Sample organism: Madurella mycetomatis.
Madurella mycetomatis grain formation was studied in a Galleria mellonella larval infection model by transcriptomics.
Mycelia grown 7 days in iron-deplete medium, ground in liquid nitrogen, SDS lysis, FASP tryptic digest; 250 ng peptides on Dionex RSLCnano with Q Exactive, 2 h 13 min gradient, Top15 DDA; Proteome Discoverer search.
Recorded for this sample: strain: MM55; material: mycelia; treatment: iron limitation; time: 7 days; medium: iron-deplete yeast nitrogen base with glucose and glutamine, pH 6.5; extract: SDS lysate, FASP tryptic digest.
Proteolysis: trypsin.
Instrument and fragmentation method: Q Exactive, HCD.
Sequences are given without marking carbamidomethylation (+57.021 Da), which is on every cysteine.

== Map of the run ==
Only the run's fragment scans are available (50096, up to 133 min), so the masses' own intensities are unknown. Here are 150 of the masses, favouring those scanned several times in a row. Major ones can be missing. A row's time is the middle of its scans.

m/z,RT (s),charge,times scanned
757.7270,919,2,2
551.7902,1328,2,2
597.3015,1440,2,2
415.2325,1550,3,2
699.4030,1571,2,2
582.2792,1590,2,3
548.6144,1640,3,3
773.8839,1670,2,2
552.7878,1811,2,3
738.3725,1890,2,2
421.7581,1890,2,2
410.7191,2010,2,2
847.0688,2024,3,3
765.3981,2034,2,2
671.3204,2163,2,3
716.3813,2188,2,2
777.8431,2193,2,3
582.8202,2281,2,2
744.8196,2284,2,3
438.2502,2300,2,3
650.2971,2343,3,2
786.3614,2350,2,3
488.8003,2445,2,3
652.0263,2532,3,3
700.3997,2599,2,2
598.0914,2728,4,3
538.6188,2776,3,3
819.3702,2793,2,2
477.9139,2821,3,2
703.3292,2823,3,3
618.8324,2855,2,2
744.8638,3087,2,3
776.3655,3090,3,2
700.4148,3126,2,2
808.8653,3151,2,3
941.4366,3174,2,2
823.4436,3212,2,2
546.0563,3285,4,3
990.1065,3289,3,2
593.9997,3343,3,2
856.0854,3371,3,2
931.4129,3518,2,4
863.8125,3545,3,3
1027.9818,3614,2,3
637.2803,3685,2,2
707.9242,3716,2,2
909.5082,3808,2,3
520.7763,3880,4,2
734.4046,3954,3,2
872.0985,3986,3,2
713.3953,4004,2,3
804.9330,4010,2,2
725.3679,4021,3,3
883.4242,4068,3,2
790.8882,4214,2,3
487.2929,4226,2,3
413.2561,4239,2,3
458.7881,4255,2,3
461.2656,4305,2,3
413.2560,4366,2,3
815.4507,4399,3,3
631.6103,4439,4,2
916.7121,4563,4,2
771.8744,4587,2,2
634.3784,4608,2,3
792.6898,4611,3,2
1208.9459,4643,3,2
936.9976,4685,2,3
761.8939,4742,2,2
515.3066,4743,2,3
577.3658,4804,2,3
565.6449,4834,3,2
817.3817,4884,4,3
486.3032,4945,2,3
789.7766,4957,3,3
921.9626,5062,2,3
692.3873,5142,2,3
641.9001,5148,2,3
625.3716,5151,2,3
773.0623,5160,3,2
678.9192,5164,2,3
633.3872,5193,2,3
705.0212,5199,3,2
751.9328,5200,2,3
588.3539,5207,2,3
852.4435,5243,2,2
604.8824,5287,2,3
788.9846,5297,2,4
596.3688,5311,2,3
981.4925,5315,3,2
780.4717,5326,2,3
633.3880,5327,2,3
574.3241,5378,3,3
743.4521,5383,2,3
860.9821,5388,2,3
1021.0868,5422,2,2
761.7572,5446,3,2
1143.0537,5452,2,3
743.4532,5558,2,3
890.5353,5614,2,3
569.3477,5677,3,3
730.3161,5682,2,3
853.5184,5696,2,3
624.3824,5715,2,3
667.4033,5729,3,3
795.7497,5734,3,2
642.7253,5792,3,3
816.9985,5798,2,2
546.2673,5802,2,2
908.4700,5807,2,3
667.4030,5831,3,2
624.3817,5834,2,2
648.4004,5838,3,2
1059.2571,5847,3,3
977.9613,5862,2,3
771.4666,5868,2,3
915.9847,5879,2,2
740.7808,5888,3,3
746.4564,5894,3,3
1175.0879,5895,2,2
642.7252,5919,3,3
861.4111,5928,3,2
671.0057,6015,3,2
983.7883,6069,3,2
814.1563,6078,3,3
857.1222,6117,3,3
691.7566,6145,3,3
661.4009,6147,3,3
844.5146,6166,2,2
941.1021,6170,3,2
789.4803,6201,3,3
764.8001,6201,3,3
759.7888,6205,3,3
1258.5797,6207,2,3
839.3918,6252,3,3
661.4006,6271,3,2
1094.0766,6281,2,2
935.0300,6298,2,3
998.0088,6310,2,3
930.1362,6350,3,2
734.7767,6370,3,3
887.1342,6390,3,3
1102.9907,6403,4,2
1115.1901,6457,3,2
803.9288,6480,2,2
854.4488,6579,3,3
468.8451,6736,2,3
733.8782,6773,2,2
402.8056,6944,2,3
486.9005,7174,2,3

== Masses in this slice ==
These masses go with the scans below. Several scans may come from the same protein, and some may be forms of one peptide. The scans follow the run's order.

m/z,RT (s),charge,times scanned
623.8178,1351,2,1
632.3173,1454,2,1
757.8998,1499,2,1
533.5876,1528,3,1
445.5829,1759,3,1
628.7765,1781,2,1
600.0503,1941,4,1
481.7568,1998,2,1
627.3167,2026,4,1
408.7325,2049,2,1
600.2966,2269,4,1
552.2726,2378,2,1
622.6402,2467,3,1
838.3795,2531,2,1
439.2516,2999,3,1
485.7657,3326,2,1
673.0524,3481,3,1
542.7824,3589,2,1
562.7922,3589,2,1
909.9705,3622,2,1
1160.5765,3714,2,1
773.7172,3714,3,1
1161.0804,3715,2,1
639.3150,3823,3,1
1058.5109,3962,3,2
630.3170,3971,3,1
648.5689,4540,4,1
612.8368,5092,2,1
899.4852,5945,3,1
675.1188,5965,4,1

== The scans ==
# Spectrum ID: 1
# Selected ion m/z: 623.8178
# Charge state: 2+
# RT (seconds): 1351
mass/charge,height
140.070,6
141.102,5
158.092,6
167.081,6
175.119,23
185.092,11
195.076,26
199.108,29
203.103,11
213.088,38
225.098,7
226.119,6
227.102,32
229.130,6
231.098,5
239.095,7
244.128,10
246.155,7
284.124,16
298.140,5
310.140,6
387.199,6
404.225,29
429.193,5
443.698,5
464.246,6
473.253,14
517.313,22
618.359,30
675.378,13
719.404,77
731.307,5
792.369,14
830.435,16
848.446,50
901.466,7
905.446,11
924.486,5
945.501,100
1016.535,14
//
Proposed peptide: ETAPETTLGTAR
P(correct): 0.99
Peak annotations: y9 = 945.501, y7 = 719.404, y8 = 848.446, b2-H2O = 213.088, internal-PE = 227.102, y6 = 618.359, y4 = 404.225, internal-PE-CO = 199.108, y1 = 175.119, y5 = 517.313, y8-H2O = 830.435, b3-H2O = 284.124, y10 = 1016.535, y9(2+) = 473.253, a2 = 203.103, y2 = 246.155, y9-H2O(2+) = 464.246, y1-NH3 = 158.092, y4-NH3 = 387.199, y2-NH3 = 229.130, b2 = 231.098, internal-APE = 298.140

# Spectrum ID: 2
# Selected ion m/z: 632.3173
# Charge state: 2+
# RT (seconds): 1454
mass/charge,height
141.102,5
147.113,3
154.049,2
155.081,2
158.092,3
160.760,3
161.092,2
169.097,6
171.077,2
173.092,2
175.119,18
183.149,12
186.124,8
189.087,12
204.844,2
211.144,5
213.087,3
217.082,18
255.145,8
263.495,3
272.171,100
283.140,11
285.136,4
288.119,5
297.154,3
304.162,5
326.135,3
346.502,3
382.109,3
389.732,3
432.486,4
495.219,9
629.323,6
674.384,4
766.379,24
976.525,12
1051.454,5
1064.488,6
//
Proposed peptide: SEAPLPGQPDPR
P(correct): 0.90
Peak annotations: y2 = 272.171, y7 = 766.379, y1 = 175.119, b2 = 217.082, y9 = 976.525, internal-PL-CO = 183.149, a2 = 189.087, internal-PGQ = 283.140, internal-PGQPD = 495.219, y2-NH3 = 255.145, internal-AP = 169.097, b3 = 288.119, internal-PL = 211.144, internal-AP-CO = 141.102, internal-PD = 213.087, y1-NH3 = 158.092, internal-PG = 155.081

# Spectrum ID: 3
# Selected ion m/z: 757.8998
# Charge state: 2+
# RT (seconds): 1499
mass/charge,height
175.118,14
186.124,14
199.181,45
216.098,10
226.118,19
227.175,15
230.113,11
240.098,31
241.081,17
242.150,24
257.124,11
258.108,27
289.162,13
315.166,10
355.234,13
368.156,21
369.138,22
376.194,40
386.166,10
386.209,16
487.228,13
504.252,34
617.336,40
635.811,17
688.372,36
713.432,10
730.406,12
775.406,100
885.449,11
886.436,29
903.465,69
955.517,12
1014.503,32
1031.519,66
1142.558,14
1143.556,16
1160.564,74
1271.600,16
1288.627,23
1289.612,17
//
Proposed peptide: LLQEQQSALQSGGR
P(correct): 0.99
Peak annotations: y8 = 775.406, y11 = 1160.564, y9 = 903.465, y10 = 1031.519, a2 = 199.181, y6 = 617.336, y4 = 376.194, y7 = 688.372, y5 = 504.252, y10-NH3 = 1014.503, internal-QE-H2O = 240.098, y9-NH3 = 886.436, internal-QE = 258.108, internal-LQ = 242.150, y12 = 1288.627, internal-QEQ-H2O = 368.156, y12-H2O(2+) = 635.811, y11-H2O 13C = 1143.556, y12-NH3 = 1271.600, b2 = 227.175, y1 = 175.118, y11-H2O = 1142.558, y3 = 289.162, y5-NH3 = 487.228, b3 = 355.234, internal-QQ = 257.124, internal-QE-CO = 230.113, y9-H2O = 885.449, internal-QEQ = 386.166, internal-QS = 216.098

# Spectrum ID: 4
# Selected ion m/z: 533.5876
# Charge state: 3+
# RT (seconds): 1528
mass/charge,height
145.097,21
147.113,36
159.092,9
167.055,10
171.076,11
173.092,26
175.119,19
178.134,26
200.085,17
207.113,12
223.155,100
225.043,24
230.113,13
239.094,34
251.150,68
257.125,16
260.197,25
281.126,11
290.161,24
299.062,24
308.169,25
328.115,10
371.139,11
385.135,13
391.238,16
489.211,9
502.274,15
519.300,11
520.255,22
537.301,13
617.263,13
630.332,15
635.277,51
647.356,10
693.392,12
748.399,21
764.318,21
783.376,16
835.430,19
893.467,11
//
Proposed peptide: HIGPDDESTQQMLK
P(correct): 0.99
Peak annotations: a2 = 223.155, b2 = 251.150, b6 = 635.277, y1 = 147.113, b3 = 308.169, y2 = 260.197, b3-H2O = 290.161, b5 = 520.255, y6 = 748.399, b7 = 764.318, y7 = 835.430, y3 = 391.238, internal-QQ = 257.125, y4-NH3 = 502.274, y5-NH3 = 630.332, internal-TQ = 230.113, b6-H2O = 617.263, internal-GPDD = 385.135, y4 = 519.300, internal-PDD = 328.115, y5 = 647.356, internal-TQQM = 489.211

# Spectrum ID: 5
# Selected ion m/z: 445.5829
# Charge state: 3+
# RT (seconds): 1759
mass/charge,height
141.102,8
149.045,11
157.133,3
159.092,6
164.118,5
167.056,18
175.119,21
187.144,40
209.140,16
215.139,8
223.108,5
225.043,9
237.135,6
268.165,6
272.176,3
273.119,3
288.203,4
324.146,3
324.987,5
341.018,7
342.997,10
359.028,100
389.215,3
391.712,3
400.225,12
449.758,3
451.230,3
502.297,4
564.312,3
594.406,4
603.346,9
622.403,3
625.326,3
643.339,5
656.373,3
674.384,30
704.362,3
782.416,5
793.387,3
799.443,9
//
Proposed peptide: LWHVPEELRR
P(correct): 0.70
Peak annotations: y1 = 175.119, y6(2+) = 400.225, y6 = 799.443, immonium W = 159.092, y6-NH3 = 782.416, y7(2+) = 449.758, a2 = 272.176, y6-NH3(2+) = 391.712

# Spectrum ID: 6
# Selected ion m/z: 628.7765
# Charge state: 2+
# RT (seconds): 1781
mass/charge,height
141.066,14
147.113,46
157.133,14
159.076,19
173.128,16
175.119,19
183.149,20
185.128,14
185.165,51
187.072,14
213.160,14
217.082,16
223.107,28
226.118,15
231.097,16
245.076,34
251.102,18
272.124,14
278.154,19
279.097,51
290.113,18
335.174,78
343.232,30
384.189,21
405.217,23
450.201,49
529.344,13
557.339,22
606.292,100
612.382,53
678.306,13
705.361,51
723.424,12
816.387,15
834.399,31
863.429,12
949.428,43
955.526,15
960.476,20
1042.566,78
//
Proposed peptide: GSYDEVGVDGMK
P(correct): 0.99
Peak annotations: y6 = 606.292, y3 = 335.174, y7 = 705.361, y4 = 450.201, y1 = 147.113, y9 = 949.428, y8 = 834.399, y2 = 278.154, b3-H2O = 290.113, y8-H2O = 816.387, internal-GVD = 272.124

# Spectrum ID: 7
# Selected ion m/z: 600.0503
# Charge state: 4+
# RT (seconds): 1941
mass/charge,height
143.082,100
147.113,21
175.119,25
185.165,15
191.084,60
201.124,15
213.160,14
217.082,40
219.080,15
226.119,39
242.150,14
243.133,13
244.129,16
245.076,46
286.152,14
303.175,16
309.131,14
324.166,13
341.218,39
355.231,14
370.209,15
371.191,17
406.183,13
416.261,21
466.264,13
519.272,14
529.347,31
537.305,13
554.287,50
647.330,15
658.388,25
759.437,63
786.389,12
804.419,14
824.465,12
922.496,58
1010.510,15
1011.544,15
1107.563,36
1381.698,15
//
Proposed peptide: SGPNGHLQPQTDDKYTELLQR
P(correct): 0.90
Peak annotations: y6 = 759.437, y7 = 922.496, y4 = 529.347, y5 = 658.388, y1 = 175.119, y3 = 416.261, y2 = 303.175, y11 = 1381.698, internal-PNGHLQ = 647.330, internal-NGH = 309.131, y2-NH3 = 286.152, internal-LLQ = 355.231, internal-PNGH = 406.183

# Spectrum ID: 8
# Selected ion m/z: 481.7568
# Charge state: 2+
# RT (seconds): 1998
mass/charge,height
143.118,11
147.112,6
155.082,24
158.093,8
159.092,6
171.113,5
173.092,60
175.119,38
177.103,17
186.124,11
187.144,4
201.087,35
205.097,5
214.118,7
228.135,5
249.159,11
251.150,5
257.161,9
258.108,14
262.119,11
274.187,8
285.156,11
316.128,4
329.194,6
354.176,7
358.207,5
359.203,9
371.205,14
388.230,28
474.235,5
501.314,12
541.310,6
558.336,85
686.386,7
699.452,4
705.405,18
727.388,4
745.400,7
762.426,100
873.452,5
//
Proposed peptide: AEGFGINVR
P(correct): 0.99
Peak annotations: y7 = 762.426, y5 = 558.336, a2 = 173.092, y1 = 175.119, b2 = 201.087, y3 = 388.230, y6 = 705.405, internal-GF-CO = 177.103, b3 = 258.108, y3-NH3 = 371.205, y4 = 501.314, internal-GIN = 285.156, internal-GI-CO = 143.118, internal-NV-CO = 186.124, internal-GFG = 262.119, y2-NH3 = 257.161, y2 = 274.187, y1-NH3 = 158.093, y7-NH3 = 745.400, internal-NV = 214.118, y5-NH3 = 541.310, internal-GI = 171.113, internal-GF = 205.097, y8-H2O = 873.452, internal-IN = 228.135

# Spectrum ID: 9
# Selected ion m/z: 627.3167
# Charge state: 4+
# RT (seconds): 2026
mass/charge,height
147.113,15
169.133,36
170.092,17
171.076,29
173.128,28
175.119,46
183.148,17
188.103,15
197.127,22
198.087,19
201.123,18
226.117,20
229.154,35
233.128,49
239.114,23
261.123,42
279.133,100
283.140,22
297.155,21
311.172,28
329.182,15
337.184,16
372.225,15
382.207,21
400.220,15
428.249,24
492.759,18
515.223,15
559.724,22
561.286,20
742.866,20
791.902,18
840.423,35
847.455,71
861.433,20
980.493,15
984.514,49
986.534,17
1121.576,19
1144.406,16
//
Proposed peptide: QSPYLTHPVFNTHHSETELLR
P(correct): 0.90
Peak annotations: y7 = 847.455, y8 = 984.514, y1 = 175.119, y14(2+) = 840.423, y9(2+) = 561.286, y9 = 1121.576, b2-H2O = 198.087, y13(2+) = 791.902, y8(2+) = 492.759, a2 = 188.103

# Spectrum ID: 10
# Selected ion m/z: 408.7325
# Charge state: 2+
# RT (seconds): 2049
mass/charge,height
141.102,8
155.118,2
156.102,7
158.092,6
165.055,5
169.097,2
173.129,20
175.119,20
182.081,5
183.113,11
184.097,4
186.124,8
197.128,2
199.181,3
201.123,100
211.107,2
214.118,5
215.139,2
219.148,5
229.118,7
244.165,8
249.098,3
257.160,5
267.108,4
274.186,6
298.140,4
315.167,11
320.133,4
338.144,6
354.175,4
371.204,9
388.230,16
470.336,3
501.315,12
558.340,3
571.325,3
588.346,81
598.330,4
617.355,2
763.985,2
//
Proposed peptide: DLSLNVR
P(correct): 0.99
Peak annotations: a2 = 201.123, y5 = 588.346, y1 = 175.119, y3 = 388.230, y4 = 501.315, internal-SLN = 315.167, y3-NH3 = 371.204, internal-NV-CO = 186.124, b2 = 229.118, y2 = 274.186, y1-NH3 = 158.092, y2-NH3 = 257.160, internal-NV = 214.118, b3-H2O = 298.140, y5-NH3 = 571.325, b2-H2O = 211.107

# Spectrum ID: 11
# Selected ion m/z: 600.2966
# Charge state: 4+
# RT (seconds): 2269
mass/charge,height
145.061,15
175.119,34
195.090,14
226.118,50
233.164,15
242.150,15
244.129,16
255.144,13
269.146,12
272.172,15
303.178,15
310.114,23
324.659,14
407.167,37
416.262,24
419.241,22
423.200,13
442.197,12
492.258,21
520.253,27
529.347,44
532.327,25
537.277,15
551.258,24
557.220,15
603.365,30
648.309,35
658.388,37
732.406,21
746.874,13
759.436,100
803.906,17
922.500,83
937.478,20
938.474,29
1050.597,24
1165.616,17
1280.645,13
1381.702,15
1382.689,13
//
Against scan 7, the neutral mass is about 0.99 Da heavier. The peaks in common include scan 7's y1, y2, y3, y4, y5, y6, y7 and y11.
Proposed peptide: SGPN(+0.98)GHLQPQTDDKYTELLQR
P(correct): 0.85
Peak annotations: y6 = 759.436, y7 = 922.500, internal-QP = 226.118, y4 = 529.347, internal-PN(+0.98)GH = 407.167, y5 = 658.388, internal-PN(+0.98)GHLQ = 648.309, y1 = 175.119, internal-PN(+0.98)GHL = 520.253, b11-NH3(2+) = 551.258, y8 = 1050.597, y3 = 416.262, internal-N(+0.98)GH = 310.114, y13(2+) = 803.906, y9 = 1165.616, internal-DK = 244.129, b2 = 145.061, y11 = 1381.702, y2 = 303.178, internal-LQ = 242.150, internal-PQTDD = 557.220, internal-GH = 195.090, internal-N(+0.98)GHL = 423.200, y12-NH3(2+) = 746.874, y10 = 1280.645, internal-PQTD = 442.197

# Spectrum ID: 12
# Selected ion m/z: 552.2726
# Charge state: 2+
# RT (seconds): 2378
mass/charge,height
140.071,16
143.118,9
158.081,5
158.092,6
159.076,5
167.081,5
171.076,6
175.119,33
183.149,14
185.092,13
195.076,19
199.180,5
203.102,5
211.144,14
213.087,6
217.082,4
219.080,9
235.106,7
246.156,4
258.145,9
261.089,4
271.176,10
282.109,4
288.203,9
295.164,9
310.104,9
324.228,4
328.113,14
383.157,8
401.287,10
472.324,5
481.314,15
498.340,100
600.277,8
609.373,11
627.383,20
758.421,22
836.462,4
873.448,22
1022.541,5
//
Proposed peptide: ETDMEPLLR
P(correct): 0.99
Peak annotations: y4 = 498.340, y1 = 175.119, y6 = 758.421, y7 = 873.448, y5 = 627.383, y4-NH3 = 481.314, internal-PL-CO = 183.149, internal-PL = 211.144, b3-H2O = 328.113, y5-H2O = 609.373, y3 = 401.287, y2-NH3 = 271.176, y2 = 288.203, b2-H2O = 213.087, y1-NH3 = 158.092, a2 = 203.102, internal-ME = 261.089, internal-TD = 217.082, internal-PLL = 324.228

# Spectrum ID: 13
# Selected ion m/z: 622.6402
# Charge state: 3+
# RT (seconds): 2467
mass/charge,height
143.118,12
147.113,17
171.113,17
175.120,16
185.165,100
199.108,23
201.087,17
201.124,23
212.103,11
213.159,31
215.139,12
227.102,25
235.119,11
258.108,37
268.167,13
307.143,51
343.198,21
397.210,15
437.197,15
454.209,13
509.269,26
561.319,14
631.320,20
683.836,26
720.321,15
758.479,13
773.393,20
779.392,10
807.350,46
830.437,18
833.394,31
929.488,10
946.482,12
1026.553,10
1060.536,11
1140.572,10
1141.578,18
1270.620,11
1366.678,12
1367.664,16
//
Proposed peptide: MAPHPIADIISGDGESGAK
P(correct): 0.90
Peak annotations: y9 = 807.350, b8 = 833.394, y2-NH3 = 201.124, y1 = 147.113, b4 = 437.197, y8 = 720.321, b9 = 946.482

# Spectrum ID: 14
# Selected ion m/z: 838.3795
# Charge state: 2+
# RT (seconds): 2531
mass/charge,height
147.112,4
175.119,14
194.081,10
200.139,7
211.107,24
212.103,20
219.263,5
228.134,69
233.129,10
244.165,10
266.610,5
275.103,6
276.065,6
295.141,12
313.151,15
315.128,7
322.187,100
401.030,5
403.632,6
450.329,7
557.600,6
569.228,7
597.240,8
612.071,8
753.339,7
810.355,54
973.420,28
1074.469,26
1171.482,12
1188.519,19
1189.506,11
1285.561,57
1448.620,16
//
Proposed peptide: VQYPNTYGGVCDFR
P(correct): 0.99
Peak annotations: y2 = 322.187, b2 = 228.134, y11 = 1285.561, y7 = 810.355, y8 = 973.420, y9 = 1074.469, b2-NH3 = 211.107, internal-PN = 212.103, y10 = 1188.519, y12 = 1448.620, internal-PNT = 313.151, y1 = 175.119, y10-NH3 = 1171.482, internal-PNT-H2O = 295.141, y4 = 597.240, y6 = 753.339, a2 = 200.139, internal-CD = 276.065

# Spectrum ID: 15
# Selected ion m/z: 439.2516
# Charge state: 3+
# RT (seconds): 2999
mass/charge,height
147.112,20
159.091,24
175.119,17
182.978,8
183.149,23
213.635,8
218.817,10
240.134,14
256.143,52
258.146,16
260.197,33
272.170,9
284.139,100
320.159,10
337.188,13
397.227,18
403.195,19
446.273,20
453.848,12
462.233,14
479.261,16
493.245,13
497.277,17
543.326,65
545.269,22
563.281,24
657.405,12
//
Proposed peptide: EKAAYPLPWLK
P(correct): 0.99
Peak annotations: internal-PW = 284.139, y4 = 543.326, internal-PW-CO = 256.143, y2 = 260.197, b5 = 563.281, immonium W = 159.091, b5-H2O = 545.269, y1 = 147.112, y3 = 446.273, internal-AAYP = 403.195, b2 = 258.146, b2-H2O = 240.134, y4(2+) = 272.170

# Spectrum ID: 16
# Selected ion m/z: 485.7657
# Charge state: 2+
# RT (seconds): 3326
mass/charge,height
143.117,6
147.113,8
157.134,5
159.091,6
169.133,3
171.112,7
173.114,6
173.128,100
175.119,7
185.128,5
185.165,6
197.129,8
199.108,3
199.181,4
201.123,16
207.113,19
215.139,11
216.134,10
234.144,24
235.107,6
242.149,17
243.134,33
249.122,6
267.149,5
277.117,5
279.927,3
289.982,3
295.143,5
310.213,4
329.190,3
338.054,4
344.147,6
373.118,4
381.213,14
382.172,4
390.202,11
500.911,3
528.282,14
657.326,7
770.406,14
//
Proposed peptide: TVLEFFSK
P(correct): 0.99
Peak annotations: a2 = 173.128, internal-LE = 243.134, y2 = 234.144, internal-FS-CO = 207.113, b2 = 201.123, y6 = 770.406, y4 = 528.282, y3 = 381.213, internal-LEF = 390.202, internal-LE-CO = 215.139, y2-H2O = 216.134, y1 = 147.113, y5 = 657.326, internal-FS = 235.107, internal-EF-CO = 249.122, internal-FF-CO = 267.149, internal-FF = 295.143, internal-EF = 277.117

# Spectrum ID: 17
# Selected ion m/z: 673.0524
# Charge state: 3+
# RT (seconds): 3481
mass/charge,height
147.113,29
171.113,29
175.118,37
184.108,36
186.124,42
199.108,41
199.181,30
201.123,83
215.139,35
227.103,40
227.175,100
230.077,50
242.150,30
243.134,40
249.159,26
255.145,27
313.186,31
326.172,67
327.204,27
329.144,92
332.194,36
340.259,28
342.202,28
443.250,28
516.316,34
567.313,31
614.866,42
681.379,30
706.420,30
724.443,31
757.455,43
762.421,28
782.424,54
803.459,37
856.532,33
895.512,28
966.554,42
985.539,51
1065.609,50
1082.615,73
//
Proposed peptide: NPPTGVAGKLPEVIQALNAK
P(correct): 0.90
Peak annotations: y2-NH3 = 201.123, y10 = 1082.615, internal-PEV = 326.172, y10-NH3 = 1065.609, y7 = 757.455, a2 = 184.108, y3 = 332.194, y5 = 516.316, y8 = 856.532, internal-IQA = 313.186, internal-PEVIQ = 567.313, y1 = 147.113, internal-EVI = 342.202

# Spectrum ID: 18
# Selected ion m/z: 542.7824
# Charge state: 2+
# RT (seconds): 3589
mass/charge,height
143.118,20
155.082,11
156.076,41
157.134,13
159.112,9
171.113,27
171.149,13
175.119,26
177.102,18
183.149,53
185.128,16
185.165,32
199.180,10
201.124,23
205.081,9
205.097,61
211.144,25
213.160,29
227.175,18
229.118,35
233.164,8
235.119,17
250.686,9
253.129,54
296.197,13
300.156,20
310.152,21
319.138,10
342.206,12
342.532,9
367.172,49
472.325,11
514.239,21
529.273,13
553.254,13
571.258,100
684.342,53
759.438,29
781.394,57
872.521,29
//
Proposed peptide: FGVPLGFGGPH
P(correct): 0.99
Peak annotations: y6 = 571.258, b2 = 205.097, y8 = 781.394, y2 = 253.129, internal-PL-CO = 183.149, y7 = 684.342, y4 = 367.172, y1 = 156.076, internal-LG = 171.113, internal-PL = 211.144, y5 = 514.239, y3 = 310.152, internal-LG-CO = 143.118, a2 = 177.102, y2-H2O = 235.119, internal-PLGFGG = 529.273, internal-GP = 155.082, internal-GFGG = 319.138

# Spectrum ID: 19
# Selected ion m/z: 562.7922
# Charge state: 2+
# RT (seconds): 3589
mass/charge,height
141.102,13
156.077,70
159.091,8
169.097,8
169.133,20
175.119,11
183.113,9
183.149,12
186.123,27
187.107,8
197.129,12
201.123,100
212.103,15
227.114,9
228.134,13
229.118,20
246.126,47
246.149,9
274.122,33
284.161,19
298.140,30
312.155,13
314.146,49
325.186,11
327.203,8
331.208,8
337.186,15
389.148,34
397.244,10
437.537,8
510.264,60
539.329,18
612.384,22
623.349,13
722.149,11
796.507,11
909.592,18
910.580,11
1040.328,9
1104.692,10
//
Proposed peptide: DICLIPVSAH
P(correct): 0.99
Peak annotations: a2 = 201.123, y1 = 156.077, y5 = 510.264, y3 = 314.146, internal-IC-CO = 246.126, b3 = 389.148, internal-IC = 274.122, b2 = 229.118, internal-PV-CO = 169.133, internal-PVS = 284.161, y6 = 623.349, internal-PV = 197.129, internal-IPVS = 397.244, y2 = 227.114, internal-VS = 187.107, internal-VS-H2O = 169.097

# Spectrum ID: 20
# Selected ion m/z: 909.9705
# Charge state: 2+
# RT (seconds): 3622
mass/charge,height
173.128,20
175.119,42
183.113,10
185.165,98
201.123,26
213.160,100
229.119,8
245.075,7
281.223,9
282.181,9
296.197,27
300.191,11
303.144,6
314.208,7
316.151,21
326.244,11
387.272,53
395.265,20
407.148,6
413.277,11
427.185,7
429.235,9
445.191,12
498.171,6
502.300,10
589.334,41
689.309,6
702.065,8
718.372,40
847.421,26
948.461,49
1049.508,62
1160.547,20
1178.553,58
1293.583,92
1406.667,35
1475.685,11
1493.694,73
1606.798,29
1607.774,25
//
Proposed peptide: IVISLDETTEESDLVR
P(correct): 0.99
Peak annotations: b2 = 213.160, a2 = 185.165, y11 = 1293.583, y13 = 1493.694, y9 = 1049.508, y10 = 1178.553, y3 = 387.272, y8 = 948.461, y1 = 175.119, y5 = 589.334, y6 = 718.372, y12 = 1406.667, y14 = 1606.798, internal-ISL-H2O = 296.197, y7 = 847.421, internal-IS = 201.123, internal-SLD = 316.151, b4-H2O = 395.265, y10-H2O = 1160.547, internal-IS-CO = 173.128, internal-SLDE = 445.191, b3 = 326.244, b4 = 413.277, internal-VIS = 300.191, y13-H2O = 1475.685, internal-IS-H2O = 183.113, y4 = 502.300, internal-VIS-H2O = 282.181, internal-ISLD = 429.235, internal-LD = 229.119, internal-DE = 245.075, internal-ISL = 314.208

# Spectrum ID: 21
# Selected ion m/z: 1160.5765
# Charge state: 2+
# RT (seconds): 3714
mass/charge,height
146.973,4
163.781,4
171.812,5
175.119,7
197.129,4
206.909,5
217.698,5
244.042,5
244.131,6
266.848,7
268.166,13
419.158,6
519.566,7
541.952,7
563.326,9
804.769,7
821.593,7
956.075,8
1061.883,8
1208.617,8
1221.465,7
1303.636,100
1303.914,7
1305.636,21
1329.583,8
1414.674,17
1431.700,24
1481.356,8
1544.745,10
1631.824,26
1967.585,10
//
Proposed peptide: ITAMDGVSLQPNSGAQGEFAGLR as its M+1 isotope
P(correct): 0.60
Peak annotations: y13 = 1303.636, y16 = 1631.824, y14 = 1431.700, y14-NH3 = 1414.674, b3-H2O = 268.166, y5 = 563.326, y1 = 175.119, internal-TAMD = 419.158, internal-GVS = 244.131, b2-H2O = 197.129

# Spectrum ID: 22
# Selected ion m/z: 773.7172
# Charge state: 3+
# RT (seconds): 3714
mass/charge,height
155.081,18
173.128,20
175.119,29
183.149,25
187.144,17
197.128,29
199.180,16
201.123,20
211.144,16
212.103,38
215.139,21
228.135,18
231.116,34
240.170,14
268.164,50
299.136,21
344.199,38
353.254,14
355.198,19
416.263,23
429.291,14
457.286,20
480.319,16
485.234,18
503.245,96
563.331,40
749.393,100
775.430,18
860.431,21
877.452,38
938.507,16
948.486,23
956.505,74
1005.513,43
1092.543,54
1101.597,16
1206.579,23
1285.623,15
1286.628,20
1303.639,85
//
Proposed peptide: ITAMDGVSLQPNSGAQGEFAGLR
P(correct): 0.99
Peak annotations: y7 = 749.393, y13 = 1303.639, y11 = 1092.543, b3-H2O = 268.164, y10 = 1005.513, y5 = 563.331, y8 = 877.452, internal-PN = 212.103, y1 = 175.119, b2-H2O = 197.128, y12 = 1206.579, y4 = 416.263, y9 = 948.486, internal-PNS = 299.136, b2 = 215.139, y8-NH3 = 860.431, y13-H2O 13C = 1286.628, internal-SL = 201.123, internal-SL-CO = 173.128, a2 = 187.144, y13-H2O = 1285.623

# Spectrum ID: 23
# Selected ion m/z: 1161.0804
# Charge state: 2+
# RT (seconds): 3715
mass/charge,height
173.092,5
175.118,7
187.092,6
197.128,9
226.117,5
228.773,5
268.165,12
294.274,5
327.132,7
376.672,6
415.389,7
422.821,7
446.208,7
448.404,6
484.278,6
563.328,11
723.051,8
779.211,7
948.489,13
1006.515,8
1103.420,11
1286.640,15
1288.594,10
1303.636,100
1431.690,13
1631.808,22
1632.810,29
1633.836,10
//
Proposed peptide: ITAMDGVSLQPNSGAQGEFAGLR as its M+2 isotope
P(correct): 0.90
Peak annotations: y13 = 1303.636, y16 13C = 1632.810, y16 = 1631.808, y14 = 1431.690, y9 = 948.489, b3-H2O = 268.165, y5 = 563.328, b2-H2O = 197.128, y1 = 175.118, internal-TA = 173.092, internal-QP = 226.117

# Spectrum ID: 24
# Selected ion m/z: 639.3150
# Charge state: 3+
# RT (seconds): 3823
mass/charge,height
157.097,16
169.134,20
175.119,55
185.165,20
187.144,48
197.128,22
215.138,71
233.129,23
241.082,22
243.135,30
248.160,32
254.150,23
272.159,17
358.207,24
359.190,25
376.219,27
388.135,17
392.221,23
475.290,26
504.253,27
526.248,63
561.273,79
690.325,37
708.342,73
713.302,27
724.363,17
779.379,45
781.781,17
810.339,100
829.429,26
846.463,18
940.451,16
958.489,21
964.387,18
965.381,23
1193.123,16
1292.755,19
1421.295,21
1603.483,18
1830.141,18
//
Proposed peptide: LTPPGEWGADIAFGNSQR
P(correct): 0.90
Peak annotations: y5 = 561.273, y6 = 708.342, b2 = 215.138, y1 = 175.119, a2 = 187.144, y7 = 779.379, y6-H2O = 690.325, y4 = 504.253, b2-H2O = 197.128

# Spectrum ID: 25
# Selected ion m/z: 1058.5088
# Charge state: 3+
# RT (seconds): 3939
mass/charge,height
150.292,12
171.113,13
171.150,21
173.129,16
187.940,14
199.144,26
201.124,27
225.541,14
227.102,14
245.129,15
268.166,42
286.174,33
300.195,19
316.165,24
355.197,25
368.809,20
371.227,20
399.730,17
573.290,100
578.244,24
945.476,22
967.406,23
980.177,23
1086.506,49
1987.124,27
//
Proposed peptide: VVSLATSSETNPFAIAAECHPAMVDPEEAK as its M+2 isotope
P(correct): 0.60
Peak annotations: y5 = 573.290, y10 = 1086.506, b3-H2O = 268.166, b3 = 286.174, y2-NH3 = 201.124, b2 = 199.144, internal-PFA = 316.165, a2 = 171.150, internal-VSLA = 371.227, internal-PF = 245.129, internal-PE = 227.102

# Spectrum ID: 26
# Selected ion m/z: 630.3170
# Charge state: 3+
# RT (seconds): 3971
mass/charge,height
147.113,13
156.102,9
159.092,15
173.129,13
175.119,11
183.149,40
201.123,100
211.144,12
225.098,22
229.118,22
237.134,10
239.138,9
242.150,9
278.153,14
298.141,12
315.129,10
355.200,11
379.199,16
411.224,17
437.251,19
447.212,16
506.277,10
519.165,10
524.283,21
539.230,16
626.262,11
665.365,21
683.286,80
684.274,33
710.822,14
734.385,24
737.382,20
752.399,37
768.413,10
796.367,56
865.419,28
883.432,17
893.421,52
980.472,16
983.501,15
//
Proposed peptide: DLSLVHSMIPLGSCTMK
P(correct): 0.99
Peak annotations: a2 = 201.123, y6 = 683.286, y7 = 796.367, y8 = 893.421, internal-IP-CO = 183.149, b7 = 752.399, b8-H2O = 865.419, b7-H2O = 734.385, b2 = 229.118, internal-HS = 225.098, b6 = 665.365, internal-SLVH = 437.251, b4-H2O = 411.224, b8 = 883.432, y3 = 379.199, y8(2+) = 447.212, y4 = 539.230, y2 = 278.153, y1 = 147.113, internal-IP = 211.144, b3-H2O = 298.141, internal-PLGS = 355.200, y5 = 626.262, internal-VH = 237.134

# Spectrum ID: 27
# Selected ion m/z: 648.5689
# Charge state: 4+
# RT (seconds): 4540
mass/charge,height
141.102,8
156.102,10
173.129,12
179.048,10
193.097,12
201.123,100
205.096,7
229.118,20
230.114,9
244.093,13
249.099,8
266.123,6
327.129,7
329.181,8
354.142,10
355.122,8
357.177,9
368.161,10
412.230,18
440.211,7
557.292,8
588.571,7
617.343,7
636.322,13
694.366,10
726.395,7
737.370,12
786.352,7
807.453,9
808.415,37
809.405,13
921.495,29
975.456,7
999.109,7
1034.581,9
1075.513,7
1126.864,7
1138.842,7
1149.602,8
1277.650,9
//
Proposed peptide: DIFGYFDQTVQGADILATSHHQK
P(correct): 0.90
Peak annotations: a2 = 201.123, y7 = 808.415, y8 = 921.495, b2 = 229.118, y3 = 412.230, internal-DQ = 244.093, y5 = 636.322, y6 = 737.370, y13-H2O(2+) = 694.366, internal-FGY = 368.161, internal-QT = 230.114, y12 = 1277.650, y9 = 1034.581, internal-GADI = 357.177, y10 = 1149.602, internal-QTV = 329.181, internal-FG = 205.096, internal-HQ = 266.123

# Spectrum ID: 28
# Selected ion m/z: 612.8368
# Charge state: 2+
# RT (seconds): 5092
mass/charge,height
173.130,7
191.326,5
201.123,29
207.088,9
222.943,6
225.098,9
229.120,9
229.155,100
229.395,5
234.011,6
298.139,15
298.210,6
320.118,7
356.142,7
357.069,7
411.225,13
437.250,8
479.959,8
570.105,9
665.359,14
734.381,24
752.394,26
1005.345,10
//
Against scan 26, the neutral mass is about 664.27 Da lighter. Shared peaks include scan 26's b2, b6 and b7. Shifted by that mass: scan 26's y8 to 229.155 (y2 here).
Proposed peptide: DLSLVHSMIPL
P(correct): 0.85
Peak annotations: y2 = 229.155, a2 = 201.123, b7 = 752.394, b7-H2O = 734.381, b3-H2O = 298.139, b6 = 665.359, b4-H2O = 411.225, internal-HS = 225.098, internal-HS-H2O = 207.088, b2 = 229.120, internal-SLVH = 437.250

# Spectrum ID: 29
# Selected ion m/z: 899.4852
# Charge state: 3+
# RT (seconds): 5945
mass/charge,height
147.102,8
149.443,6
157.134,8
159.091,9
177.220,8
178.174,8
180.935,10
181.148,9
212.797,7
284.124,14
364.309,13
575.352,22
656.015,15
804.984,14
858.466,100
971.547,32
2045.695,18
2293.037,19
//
Proposed peptide: ALSPPAESLDKFIEQVIPADILSSR
P(correct): 0.60
Peak annotations: y8 = 858.466, y9 = 971.547, y5 = 575.352, internal-PAD = 284.124, a2 = 157.134

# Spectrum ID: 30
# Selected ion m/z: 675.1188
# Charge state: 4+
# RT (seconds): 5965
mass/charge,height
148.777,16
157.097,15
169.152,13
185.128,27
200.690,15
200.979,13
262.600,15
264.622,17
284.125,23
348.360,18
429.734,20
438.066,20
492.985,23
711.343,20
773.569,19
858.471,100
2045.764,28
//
Proposed peptide: ALSPPAESLDKFIEQVIPADILSSR as its M+1 isotope
P(correct): 0.60
Peak annotations: y8 = 858.471, b2 = 185.128, internal-PAD = 284.125, y8(2+) = 429.734

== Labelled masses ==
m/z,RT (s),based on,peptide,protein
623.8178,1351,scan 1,ETAPETTLGTAR,Glycine cleavage system P protein (A0A175WEY8)
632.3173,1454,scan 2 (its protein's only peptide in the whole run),SEAPLPGQPDPR,Protein EFR3 (A0A175VN28) (rests on one peptide)
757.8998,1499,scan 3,LLQEQQSALQSGGR,Glycine cleavage system P protein (A0A175WEY8)
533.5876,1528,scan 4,HIGPDDESTQQMLK,Glycine cleavage system P protein (A0A175WEY8)
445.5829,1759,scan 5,LWHVPEELRR (uncertain),"Glycine cleavage system P protein (A0A175WEY8), if the peptide is right"
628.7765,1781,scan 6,GSYDEVGVDGMK,Carboxymethylenebutenolidase (A0A175WBL9)
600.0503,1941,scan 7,SGPNGHLQPQTDDKYTELLQR,Glycine cleavage system P protein (A0A175WEY8)
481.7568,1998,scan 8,AEGFGINVR,Glycine cleavage system P protein (A0A175WEY8)
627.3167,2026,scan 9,QSPYLTHPVFNTHHSETELLR,Glycine cleavage system P protein (A0A175WEY8)
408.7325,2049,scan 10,DLSLNVR,Glycine cleavage system P protein (A0A175WEY8)
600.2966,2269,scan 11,SGPN(+0.98)GHLQPQTDDKYTELLQR,Glycine cleavage system P protein (A0A175WEY8)
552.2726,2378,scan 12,ETDMEPLLR,Glycine cleavage system P protein (A0A175WEY8)
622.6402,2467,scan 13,MAPHPIADIISGDGESGAK,Glycine cleavage system P protein (A0A175WEY8)
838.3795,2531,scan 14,VQYPNTYGGVCDFR,Glycine cleavage system P protein (A0A175WEY8)
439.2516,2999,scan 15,EKAAYPLPWLK,Glycine cleavage system P protein (A0A175WEY8)
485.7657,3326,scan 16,TVLEFFSK,Carboxymethylenebutenolidase (A0A175WBL9)
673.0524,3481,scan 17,NPPTGVAGKLPEVIQALNAK,Carboxymethylenebutenolidase (A0A175WBL9)
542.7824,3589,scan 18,FGVPLGFGGPH,Glycine cleavage system P protein (A0A175WEY8)
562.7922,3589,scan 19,DICLIPVSAH,Glycine cleavage system P protein (A0A175WEY8)
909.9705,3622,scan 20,IVISLDETTEESDLVR,Glycine cleavage system P protein (A0A175WEY8)
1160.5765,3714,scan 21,ITAMDGVSLQPNSGAQGEFAGLR as its M+1 isotope (uncertain),"Glycine cleavage system P protein (A0A175WEY8), if the peptide is right"
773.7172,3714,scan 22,ITAMDGVSLQPNSGAQGEFAGLR,Glycine cleavage system P protein (A0A175WEY8)
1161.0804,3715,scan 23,ITAMDGVSLQPNSGAQGEFAGLR as its M+2 isotope,Glycine cleavage system P protein (A0A175WEY8)
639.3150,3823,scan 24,LTPPGEWGADIAFGNSQR,Glycine cleavage system P protein (A0A175WEY8)
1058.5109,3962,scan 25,VVSLATSSETNPFAIAAECHPAMVDPEEAK as its M+2 isotope (uncertain),"Carboxymethylenebutenolidase (A0A175WBL9), if the peptide is right"
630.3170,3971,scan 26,DLSLVHSMIPLGSCTMK,Glycine cleavage system P protein (A0A175WEY8)
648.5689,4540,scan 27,DIFGYFDQTVQGADILATSHHQK,Carboxymethylenebutenolidase (A0A175WBL9)
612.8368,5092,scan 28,DLSLVHSMIPL,Glycine cleavage system P protein (A0A175WEY8)
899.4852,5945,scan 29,ALSPPAESLDKFIEQVIPADILSSR (uncertain),"Glycine cleavage system P protein (A0A175WEY8), if the peptide is right"
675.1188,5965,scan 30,ALSPPAESLDKFIEQVIPADILSSR as its M+1 isotope (uncertain),"Glycine cleavage system P protein (A0A175WEY8), if the peptide is right"

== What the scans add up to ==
- Scans 1, 3, 4, 7, 8, 9, 10, 11, 12, 13, 14, 15, 18, 19, 20, 22, 23, 24, 26 and 28: 18 peptides of Glycine cleavage system P protein (MMYC01_201293, A0A175WEY8). These scans cover residues 54-74, 94-107, 285-293, 317-330, 355-383, 509-515, 522-537, 545-579, 590-610, 619-635, 679-701, 716-725, 1017-1035 and 1043-1053 of its 1094 residues. Scans 5, 21, 29 and 30 may belong here too.
- Scans 6, 16, 17 and 27: 4 peptides of Carboxymethylenebutenolidase (MMYC01_202086, A0A175WBL9). These scans cover residues 29-40, 58-80, 117-136 and 247-254 of its 257 residues. Scan 25 may belong here too.